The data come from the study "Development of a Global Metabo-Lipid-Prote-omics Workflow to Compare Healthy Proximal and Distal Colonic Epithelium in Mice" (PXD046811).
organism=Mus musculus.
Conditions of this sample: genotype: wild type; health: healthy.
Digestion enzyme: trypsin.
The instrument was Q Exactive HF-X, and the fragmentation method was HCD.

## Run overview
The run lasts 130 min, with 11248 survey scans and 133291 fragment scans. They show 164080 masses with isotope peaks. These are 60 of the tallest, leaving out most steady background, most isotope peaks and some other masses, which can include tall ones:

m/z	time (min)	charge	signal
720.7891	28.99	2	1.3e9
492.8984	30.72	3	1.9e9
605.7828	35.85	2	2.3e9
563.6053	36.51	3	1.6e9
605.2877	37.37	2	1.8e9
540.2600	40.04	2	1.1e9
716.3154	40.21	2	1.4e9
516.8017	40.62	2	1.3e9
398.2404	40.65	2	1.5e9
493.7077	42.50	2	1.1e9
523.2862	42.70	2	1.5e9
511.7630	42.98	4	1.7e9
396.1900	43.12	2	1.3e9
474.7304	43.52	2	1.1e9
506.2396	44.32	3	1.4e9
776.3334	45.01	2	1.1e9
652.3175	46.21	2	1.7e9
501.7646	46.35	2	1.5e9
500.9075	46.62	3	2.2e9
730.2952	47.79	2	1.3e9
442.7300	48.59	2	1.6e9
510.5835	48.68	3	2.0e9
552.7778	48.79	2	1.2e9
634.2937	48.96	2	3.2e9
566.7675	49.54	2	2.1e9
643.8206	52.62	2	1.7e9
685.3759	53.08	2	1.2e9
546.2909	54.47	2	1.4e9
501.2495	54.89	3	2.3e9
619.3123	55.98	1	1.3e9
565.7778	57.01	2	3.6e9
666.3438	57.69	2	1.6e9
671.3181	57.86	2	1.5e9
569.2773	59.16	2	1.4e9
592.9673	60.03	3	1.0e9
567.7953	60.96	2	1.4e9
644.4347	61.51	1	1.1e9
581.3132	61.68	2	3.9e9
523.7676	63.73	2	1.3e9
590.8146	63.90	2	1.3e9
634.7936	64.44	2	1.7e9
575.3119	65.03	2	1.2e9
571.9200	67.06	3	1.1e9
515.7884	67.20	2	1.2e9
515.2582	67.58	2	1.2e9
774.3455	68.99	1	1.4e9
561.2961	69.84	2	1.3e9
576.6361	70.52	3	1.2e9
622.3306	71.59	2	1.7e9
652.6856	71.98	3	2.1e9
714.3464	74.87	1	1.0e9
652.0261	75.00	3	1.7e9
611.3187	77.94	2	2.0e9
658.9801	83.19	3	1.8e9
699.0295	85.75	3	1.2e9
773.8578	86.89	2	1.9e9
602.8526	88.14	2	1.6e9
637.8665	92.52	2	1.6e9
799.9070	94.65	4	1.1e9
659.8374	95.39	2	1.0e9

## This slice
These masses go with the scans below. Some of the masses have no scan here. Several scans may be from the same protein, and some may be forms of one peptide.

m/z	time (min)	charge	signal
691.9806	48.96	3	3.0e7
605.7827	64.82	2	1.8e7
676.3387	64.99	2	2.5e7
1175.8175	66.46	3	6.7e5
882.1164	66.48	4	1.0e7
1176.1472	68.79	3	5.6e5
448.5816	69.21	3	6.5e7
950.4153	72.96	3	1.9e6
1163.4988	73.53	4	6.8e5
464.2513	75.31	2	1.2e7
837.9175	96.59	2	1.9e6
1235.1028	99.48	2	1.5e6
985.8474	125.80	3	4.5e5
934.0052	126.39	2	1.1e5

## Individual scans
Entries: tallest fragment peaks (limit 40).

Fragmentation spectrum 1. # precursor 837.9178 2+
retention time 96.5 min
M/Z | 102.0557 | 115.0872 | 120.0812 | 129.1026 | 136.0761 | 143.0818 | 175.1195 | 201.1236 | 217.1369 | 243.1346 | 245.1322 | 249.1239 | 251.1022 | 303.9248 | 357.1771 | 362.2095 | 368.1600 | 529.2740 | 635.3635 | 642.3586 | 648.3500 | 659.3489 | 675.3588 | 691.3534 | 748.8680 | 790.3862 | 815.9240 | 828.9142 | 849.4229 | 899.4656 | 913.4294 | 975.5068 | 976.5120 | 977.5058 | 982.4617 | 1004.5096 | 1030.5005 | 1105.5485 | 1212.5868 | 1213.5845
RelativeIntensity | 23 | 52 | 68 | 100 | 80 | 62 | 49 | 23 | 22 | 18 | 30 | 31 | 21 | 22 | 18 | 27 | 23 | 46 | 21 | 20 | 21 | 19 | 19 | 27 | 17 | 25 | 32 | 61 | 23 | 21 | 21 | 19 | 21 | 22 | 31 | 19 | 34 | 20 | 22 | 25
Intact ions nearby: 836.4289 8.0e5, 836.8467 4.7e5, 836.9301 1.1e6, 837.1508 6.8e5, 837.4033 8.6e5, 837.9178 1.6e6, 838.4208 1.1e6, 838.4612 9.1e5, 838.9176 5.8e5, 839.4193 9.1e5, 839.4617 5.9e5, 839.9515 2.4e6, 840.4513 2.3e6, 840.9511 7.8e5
Best candidate: SYEIIFREEFWR (90%)
Matched peaks:
136.08: imm Y
120.08: imm F
828.91: precursor-H2O(2+)
175.12: y1
102.06: imm E
648.35: y9(2+)
251.10: b2
Likely also present: GFYYLMQELPQER [z=2] - b3 368.16, y4 529.27, y5 642.36, y8 1030.50

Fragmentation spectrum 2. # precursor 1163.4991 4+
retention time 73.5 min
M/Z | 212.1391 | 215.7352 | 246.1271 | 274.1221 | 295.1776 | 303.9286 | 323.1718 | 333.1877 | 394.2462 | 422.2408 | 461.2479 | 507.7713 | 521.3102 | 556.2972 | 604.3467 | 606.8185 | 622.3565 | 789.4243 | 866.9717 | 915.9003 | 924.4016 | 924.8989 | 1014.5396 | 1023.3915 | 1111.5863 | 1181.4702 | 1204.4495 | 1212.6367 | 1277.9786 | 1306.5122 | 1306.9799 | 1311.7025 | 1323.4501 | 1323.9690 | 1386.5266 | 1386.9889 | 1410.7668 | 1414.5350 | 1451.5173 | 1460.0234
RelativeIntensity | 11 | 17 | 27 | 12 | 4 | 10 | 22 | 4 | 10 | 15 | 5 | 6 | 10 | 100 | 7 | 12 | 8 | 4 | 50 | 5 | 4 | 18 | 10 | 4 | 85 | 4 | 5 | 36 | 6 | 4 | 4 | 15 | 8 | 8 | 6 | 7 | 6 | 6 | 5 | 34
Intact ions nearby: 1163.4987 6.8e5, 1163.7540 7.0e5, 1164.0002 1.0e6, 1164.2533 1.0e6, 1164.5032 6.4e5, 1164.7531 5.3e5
Best candidate: C(cam)IPASFHC(cam)DEESDC(cam)PDRSDEFGC(cam)M(ox)PPQVVTPPQQSIQASR (90%)
Matched peaks:
556.30: y10(2+)
1111.59: y10
866.97: y16(2+)
1212.64: y11
1460.02: b24(2+)
246.13: a2
323.17: int(PPQ)
422.24: int(PPQV)
1311.70: y12
274.12: b2
606.82: y11(2+)
1014.54: y9
521.31: int(PPQVV)
622.36: int(PPQVVT)
507.77: y9(2+)
1277.98: b21(2+)
1410.77: y13
1451.52: b24-NH3(2+)
1204.45: b20(2+)
461.25: y4
333.19: y3
789.42: y7

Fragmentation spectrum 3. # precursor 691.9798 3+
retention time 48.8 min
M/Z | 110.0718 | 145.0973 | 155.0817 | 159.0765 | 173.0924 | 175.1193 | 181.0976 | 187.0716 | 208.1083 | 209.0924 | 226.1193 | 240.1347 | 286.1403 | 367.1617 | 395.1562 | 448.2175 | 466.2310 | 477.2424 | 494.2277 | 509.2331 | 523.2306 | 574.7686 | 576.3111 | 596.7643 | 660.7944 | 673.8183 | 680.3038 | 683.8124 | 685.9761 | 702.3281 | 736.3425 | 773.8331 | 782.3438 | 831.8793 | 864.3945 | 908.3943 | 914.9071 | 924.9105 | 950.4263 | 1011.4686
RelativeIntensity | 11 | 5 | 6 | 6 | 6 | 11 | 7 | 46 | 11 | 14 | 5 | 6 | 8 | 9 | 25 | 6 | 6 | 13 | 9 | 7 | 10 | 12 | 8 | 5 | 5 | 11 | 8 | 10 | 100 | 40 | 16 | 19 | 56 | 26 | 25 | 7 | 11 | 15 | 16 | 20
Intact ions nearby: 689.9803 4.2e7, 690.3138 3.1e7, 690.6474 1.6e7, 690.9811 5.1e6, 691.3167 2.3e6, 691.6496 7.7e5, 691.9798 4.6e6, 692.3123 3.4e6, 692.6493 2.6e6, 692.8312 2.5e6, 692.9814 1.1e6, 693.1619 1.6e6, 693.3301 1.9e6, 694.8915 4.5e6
Best candidate: QPGEVC(cam)GPTHFQC(cam)VSTNR (99%)
Matched peaks:
685.98: precursor-H2O(3+)
782.34: y13(2+)
187.07: int(GE)
702.33: y12(2+)
831.88: y14(2+)
864.39: y7
395.16: b4-NH3
1011.47: y8
773.83: y13-NH3(2+)
736.34: y6
924.91: y16(2+)
209.09: b2-NH3
477.24: y4
574.77: y9(2+)
110.07: imm H
175.12: y1
208.11: b2-H2O
673.82: y11(2+)
523.23: b10-H2O(2+)
494.23: b5-NH3
286.14: int(GEV)
576.31: y5
908.39: b9-H2O
155.08: int(PG)
159.08: int(GE-CO)
226.12: b2
596.76: b11-H2O(2+)
660.79: b12-H2O(2+)

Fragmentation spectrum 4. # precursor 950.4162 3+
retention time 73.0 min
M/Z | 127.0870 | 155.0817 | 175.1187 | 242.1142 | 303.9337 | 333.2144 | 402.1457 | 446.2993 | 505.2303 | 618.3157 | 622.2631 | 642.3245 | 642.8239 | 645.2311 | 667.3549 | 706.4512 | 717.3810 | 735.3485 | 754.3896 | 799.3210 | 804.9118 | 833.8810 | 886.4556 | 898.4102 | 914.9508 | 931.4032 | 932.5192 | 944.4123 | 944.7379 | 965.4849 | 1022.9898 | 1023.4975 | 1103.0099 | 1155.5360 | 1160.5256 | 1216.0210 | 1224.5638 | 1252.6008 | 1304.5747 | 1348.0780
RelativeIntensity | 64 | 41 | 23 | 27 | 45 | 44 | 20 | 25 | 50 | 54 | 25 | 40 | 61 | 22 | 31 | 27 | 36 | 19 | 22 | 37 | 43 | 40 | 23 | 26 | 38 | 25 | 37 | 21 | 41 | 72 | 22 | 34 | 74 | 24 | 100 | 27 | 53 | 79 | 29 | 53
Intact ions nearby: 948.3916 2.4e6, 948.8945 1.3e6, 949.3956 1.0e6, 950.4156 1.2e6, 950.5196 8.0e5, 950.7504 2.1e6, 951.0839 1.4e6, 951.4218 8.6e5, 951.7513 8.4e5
Best candidate: GPSC(cam)QDC(cam)DTGYTRVPSGLYLGTC(cam)ER (99%)
Matched peaks:
1160.53: y20(2+)
1252.60: y11
1103.01: y19(2+)
965.48: y17(2+)
127.09: a2
1224.56: y21(2+)
1348.08: y23(2+)
804.91: y14(2+)
944.74: precursor-NH3(3+)
155.08: b2
914.95: y16(2+)
799.32: b14(2+)
1023.50: y18(2+)+i
1304.57: y22(2+)
242.11: b3
1216.02: y21-NH3(2+)
898.41: y7
622.26: y5
931.40: y24(3+)
1155.54: y10
886.46: y15(2+)
175.12: y1
1022.99: y18(2+)
754.39: y13(2+)
645.23: b6
944.41: precursor-H2O(3+)
402.15: b4
735.35: y6

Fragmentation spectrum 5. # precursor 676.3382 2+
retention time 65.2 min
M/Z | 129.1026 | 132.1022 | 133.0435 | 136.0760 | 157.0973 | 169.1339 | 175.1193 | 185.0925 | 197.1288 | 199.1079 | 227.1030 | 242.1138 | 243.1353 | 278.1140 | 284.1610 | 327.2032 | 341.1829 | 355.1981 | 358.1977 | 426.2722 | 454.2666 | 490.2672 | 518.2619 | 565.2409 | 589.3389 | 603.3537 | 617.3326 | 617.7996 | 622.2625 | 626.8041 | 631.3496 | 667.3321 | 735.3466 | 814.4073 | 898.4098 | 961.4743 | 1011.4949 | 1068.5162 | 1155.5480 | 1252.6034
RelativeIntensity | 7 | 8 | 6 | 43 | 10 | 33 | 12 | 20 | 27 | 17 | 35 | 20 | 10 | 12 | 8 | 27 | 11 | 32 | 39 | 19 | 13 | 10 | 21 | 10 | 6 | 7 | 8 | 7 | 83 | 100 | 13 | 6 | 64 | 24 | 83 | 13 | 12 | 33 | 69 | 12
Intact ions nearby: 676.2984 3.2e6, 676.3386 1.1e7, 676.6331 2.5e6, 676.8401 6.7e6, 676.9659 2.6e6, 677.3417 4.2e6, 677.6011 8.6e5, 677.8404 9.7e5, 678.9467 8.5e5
Against scan 4, this peptide measures about 1497.56 Da lighter. Shared peaks include scan 4's y1, y5, y6, y7, y10 and y11.
Best candidate: VPSGLYLGTC(cam)ER (99%)
Matched peaks:
626.80: y11(2+)
622.26: y5
898.41: y7
1155.55: y10
735.35: y6
136.08: imm Y
169.13: a2
1068.52: y9
355.20: int(PSGL)
197.13: b2
518.26: int(PSGLY)
185.09: int(PS)
242.11: int(PSG)
426.27: a5
454.27: b5
631.35: int(PSGLYL)
175.12: y1
1011.49: y8
1252.60: y11
341.18: b4
565.24: y4
157.10: int(PS-CO)
284.16: b3
617.33: b6
617.80: y11-H2O(2+)
589.34: a6
133.04: imm C(cam)
667.33: precursor-H2O(2+)

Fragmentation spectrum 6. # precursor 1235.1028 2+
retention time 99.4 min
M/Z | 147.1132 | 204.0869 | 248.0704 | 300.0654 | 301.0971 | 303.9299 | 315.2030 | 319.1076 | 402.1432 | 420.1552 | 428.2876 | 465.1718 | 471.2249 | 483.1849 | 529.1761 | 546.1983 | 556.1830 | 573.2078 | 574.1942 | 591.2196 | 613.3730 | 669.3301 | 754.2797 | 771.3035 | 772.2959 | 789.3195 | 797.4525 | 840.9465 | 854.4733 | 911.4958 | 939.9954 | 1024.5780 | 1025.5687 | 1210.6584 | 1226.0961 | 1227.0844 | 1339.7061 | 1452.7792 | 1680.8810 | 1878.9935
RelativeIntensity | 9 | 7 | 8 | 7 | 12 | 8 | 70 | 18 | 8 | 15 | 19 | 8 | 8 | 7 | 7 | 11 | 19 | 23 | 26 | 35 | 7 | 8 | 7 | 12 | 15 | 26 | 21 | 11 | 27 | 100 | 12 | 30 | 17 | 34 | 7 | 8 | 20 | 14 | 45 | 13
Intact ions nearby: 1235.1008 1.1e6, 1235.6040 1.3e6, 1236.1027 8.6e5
Best candidate: C(cam)SATGNPTPMLEWIGGPSGQLPAK (99%)
Matched peaks:
911.50: y10
315.20: y3
1680.88: y16
591.22: b6
1210.66: y12
1024.58: y11
854.47: y9
574.19: b6-NH3
789.32: b8
573.21: b6-H2O
797.45: y8
1339.71: y13
428.29: y4
319.11: b3
420.16: b4
772.30: b8-NH3
1452.78: y14
1878.99: y18
771.30: b8-H2O
940.00: y18(2+)
301.10: b3-H2O
840.95: y16(2+)
147.11: y1
402.14: b4-H2O
669.33: int(PTPMLE)
248.07: b2
471.22: int(PMLE)
613.37: y6
1226.10: precursor-H2O(2+)

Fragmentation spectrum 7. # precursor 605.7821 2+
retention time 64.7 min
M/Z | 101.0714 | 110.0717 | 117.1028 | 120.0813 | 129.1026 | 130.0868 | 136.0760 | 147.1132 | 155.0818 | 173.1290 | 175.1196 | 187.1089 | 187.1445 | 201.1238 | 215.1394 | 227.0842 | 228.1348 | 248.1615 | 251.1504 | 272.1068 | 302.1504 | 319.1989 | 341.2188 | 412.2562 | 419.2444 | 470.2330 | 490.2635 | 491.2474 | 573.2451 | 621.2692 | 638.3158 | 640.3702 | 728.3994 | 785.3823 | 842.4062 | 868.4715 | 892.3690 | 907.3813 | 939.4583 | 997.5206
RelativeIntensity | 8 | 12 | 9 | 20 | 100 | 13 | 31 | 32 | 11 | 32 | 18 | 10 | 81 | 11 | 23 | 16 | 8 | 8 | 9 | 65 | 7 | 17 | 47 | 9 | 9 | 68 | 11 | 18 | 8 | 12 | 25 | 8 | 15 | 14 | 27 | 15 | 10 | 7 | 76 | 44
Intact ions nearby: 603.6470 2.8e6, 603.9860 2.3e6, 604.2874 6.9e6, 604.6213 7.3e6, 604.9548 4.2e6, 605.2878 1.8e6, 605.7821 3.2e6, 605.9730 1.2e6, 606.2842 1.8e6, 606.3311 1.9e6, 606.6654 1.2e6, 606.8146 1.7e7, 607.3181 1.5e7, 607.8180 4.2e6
Best candidate: C(pyrocam)KPGFFGDATK (75%)
Matched peaks:
129.10: y1-H2O
939.46: y9
470.23: y9(2+)
272.11: b2
147.11: y1
842.41: y8
638.32: y6
120.08: imm F
491.25: y5
319.20: y3
785.38: y7
130.09: y1-NH3
621.27: int(PGFFGD)
155.08: int(PG)
892.37: b8
573.25: b5
248.16: y2
302.15: int(PGF)

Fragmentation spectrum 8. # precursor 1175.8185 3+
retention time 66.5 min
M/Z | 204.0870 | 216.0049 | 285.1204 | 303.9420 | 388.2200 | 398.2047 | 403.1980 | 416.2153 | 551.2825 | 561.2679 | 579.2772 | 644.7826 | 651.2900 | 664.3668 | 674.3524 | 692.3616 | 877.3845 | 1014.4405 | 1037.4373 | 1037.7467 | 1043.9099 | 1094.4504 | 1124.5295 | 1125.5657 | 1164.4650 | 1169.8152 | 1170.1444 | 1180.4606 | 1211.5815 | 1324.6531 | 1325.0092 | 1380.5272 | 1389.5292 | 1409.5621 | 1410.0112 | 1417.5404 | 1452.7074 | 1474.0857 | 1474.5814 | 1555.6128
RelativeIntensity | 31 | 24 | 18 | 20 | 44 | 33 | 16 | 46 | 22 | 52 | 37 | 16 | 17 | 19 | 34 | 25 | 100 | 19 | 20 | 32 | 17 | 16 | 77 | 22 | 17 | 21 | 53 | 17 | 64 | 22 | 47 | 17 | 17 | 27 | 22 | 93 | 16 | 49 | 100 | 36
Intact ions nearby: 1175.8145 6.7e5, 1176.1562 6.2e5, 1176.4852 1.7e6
Best candidate: TGSGLYLGQC(cam)ELC(cam)EC(cam)NGHSDLC(cam)HPETGAC(cam)SR (90%)
Matched peaks:
1474.58: y25(2+)+i
877.38: y8
1417.54: y24(2+)
1170.14: precursor-NH3(3+)
561.27: b6-H2O
1474.09: y25(2+)
416.22: b5
388.22: a5
579.28: b6
1555.61: y26(2+)
674.35: b7-H2O
398.20: b5-H2O
692.36: b7
551.28: a6
1169.82: precursor-H2O(3+)
664.37: a7
1014.44: y9
285.12: b4-H2O
651.29: y6
1180.46: y20(2+)
1043.91: y18(2+)
1380.53: y23-NH3(2+)

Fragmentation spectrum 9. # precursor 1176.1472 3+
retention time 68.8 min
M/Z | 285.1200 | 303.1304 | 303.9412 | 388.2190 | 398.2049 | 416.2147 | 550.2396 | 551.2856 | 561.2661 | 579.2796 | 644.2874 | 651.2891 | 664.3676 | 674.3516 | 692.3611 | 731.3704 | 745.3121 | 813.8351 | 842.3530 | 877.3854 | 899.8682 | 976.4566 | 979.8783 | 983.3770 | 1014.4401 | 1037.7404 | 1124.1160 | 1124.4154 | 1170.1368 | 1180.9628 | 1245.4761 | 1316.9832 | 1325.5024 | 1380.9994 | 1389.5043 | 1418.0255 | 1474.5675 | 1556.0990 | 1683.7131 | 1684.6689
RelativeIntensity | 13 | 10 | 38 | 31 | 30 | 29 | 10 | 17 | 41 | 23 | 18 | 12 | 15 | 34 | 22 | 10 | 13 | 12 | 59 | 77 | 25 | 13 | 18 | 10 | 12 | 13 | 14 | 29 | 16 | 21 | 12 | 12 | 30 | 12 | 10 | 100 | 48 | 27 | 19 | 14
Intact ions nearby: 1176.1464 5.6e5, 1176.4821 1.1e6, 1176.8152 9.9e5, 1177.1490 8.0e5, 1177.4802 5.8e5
Against scan 8, this peptide measures about 0.99 Da heavier. The peaks in common include scan 8's b5, b6, b7, y6, y8 and y9. Shifted by that mass, divided by the ion's charge: that scan's y20(2+) to 1180.96, y24(2+) to 1418.03, y25(2+) to 1474.57, y26(2+) to 1556.10.
Best candidate: TGSGLYLGQC(cam)ELC(cam)EC(cam)N(deam)GHSDLC(cam)HPETGAC(cam)SR (99%)
Matched peaks:
1418.03: y24(2+)
877.39: y8
842.35: y15(2+)
1474.57: y25(2+)
561.27: b6-H2O
674.35: b7-H2O
388.22: a5
398.20: b5-H2O
1325.50: b23(2+)
1124.42: y19(2+)
416.21: b5
1556.10: y26(2+)
899.87: y16(2+)
579.28: b6
692.36: b7
1180.96: y20(2+)
1683.71: y15
979.88: y17(2+)
644.29: y11(2+)
551.29: a6
1170.14: precursor-H2O(3+)
664.37: a7
1684.67: y29(2+)
285.12: b4-H2O
745.31: y13(2+)
651.29: y6
1245.48: y21(2+)
1014.44: y9
1381.00: y23-NH3(2+)
813.84: y14(2+)
1316.98: y22-NH3(2+)
303.13: b4
1389.50: y23(2+)
550.24: y5
731.37: b8-H2O

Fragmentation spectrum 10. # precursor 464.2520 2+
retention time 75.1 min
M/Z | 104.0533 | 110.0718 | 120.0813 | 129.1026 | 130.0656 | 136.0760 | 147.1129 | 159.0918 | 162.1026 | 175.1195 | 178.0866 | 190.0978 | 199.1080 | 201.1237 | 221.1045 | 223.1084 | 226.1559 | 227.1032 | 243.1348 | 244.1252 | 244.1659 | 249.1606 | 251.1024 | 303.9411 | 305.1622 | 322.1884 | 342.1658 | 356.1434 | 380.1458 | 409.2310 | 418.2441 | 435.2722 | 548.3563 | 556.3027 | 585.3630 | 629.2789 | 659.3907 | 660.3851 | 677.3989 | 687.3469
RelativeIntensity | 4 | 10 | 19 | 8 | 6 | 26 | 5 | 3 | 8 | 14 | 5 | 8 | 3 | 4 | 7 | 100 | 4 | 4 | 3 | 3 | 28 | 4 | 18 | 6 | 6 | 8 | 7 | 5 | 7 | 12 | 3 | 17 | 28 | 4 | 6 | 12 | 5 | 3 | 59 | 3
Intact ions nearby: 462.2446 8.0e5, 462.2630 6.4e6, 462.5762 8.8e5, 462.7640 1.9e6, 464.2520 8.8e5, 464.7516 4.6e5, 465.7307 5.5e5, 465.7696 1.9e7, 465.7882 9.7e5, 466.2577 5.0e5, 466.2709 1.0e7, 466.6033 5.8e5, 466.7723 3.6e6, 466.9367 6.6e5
Best candidate: SYEIIFR (99%)
Matched peaks:
223.11: a2
677.40: y5
548.36: y4
136.08: imm Y
120.08: imm F
251.10: b2
435.27: y3
175.12: y1
322.19: y2
380.15: b3
305.16: y2-NH3
659.39: y5-H2O
418.24: y3-NH3
243.13: int(EI)

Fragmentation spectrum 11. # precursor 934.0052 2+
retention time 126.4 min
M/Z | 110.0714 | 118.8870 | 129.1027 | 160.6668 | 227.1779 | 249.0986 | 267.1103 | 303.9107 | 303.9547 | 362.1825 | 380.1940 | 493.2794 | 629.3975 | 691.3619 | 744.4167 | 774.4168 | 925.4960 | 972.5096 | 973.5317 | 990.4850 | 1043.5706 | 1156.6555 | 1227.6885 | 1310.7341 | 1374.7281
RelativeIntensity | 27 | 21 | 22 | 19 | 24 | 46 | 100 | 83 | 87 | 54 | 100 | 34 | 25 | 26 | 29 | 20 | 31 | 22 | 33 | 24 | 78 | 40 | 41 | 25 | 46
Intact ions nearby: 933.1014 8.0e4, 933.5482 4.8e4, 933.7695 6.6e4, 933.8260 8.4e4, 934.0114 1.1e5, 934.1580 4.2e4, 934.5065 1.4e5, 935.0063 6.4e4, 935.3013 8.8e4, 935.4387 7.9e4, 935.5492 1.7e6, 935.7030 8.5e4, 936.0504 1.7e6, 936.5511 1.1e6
Best candidate: EHLLM(ox)ALADLDELLVR (99%)
Matched peaks:
267.11: b2
380.19: b3
1043.57: y9
362.18: b3-H2O
1374.73: y12
249.10: b2-H2O
1227.69: y11
1156.66: y10
493.28: b4
925.50: precursor-NH3(2+)
744.42: y6
110.07: imm H
629.40: y5
1310.73: y12-CH4SO

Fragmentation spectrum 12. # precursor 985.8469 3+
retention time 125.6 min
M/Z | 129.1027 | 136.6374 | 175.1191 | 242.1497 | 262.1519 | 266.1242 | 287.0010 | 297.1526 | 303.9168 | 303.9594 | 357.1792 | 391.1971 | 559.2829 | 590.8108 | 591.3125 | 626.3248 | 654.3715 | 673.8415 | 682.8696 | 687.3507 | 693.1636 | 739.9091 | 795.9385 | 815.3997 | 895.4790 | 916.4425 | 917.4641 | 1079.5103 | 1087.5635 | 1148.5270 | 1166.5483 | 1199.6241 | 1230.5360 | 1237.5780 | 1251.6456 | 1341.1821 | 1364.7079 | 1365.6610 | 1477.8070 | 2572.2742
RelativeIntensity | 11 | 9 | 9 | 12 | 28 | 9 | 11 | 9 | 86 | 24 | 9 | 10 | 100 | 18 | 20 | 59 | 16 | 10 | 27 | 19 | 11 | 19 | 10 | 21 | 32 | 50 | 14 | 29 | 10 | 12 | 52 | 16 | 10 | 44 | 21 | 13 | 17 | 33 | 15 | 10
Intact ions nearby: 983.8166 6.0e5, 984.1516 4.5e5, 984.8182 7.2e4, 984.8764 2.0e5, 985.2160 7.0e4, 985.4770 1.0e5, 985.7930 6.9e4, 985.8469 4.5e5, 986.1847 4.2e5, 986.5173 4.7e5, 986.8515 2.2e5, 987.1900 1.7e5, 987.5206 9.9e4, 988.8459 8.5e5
Best candidate: EHLLM(ox)ALAGIDALLIQASYTQQPAESR (99%)
Matched peaks:
559.28: y5
626.32: b12(2+)
1166.55: y10
916.44: y8
1237.58: y11
1365.66: y12
895.48: b8
1079.51: y9
262.15: y2
682.87: b13(2+)
815.40: y7
1251.65: b12
591.31: b11(2+)+i
687.35: y6
590.81: b11(2+)
1364.71: b13
1477.81: b14
1148.53: y10-H2O
242.15: int(IQ)
391.20: y3
795.94: b15(2+)
175.12: y1
357.18: int(AGID)

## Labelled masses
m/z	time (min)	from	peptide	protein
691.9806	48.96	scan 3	QPGEVC(cam)GPTHFQC(cam)VSTNR	Hspg2
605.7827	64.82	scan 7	C(pyrocam)KPGFFGDATK (uncertain)	Hspg2, if the peptide is right
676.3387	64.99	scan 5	VPSGLYLGTC(cam)ER	Hspg2
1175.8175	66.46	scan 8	TGSGLYLGQC(cam)ELC(cam)EC(cam)NGHSDLC(cam)HPETGAC(cam)SR	Hspg2
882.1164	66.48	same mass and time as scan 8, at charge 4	TGSGLYLGQC(cam)ELC(cam)EC(cam)NGHSDLC(cam)HPETGAC(cam)SR	Hspg2
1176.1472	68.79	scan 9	TGSGLYLGQC(cam)ELC(cam)EC(cam)N(deam)GHSDLC(cam)HPETGAC(cam)SR	Hspg2
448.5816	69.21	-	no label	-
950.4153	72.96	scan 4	GPSC(cam)QDC(cam)DTGYTRVPSGLYLGTC(cam)ER	Hspg2
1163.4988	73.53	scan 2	C(cam)IPASFHC(cam)DEESDC(cam)PDRSDEFGC(cam)M(ox)PPQVVTPPQQSIQASR	Hspg2
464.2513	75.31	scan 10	SYEIIFR	Hspg2
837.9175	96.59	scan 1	SYEIIFREEFWR	Hspg2
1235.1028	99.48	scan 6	C(cam)SATGNPTPMLEWIGGPSGQLPAK	Hspg2
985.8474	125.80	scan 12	EHLLM(ox)ALAGIDALLIQASYTQQPAESR	Hspg2
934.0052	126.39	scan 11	EHLLM(ox)ALADLDELLVR	Hspg2

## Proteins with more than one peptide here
- Scans 1, 2, 3, 4, 5, 6, 8, 9, 10, 11 and 12: 10 peptides of Basement membrane-specific heparan sulfate proteoglycan core protein (Hspg2, Q05793). These scans cover residues 363-420, 1075-1101, 1134-1158, 1458-1469, 1479-1494, 1551-1581 and 1886-1909 of its 3707 residues. Scan 7 may belong here too.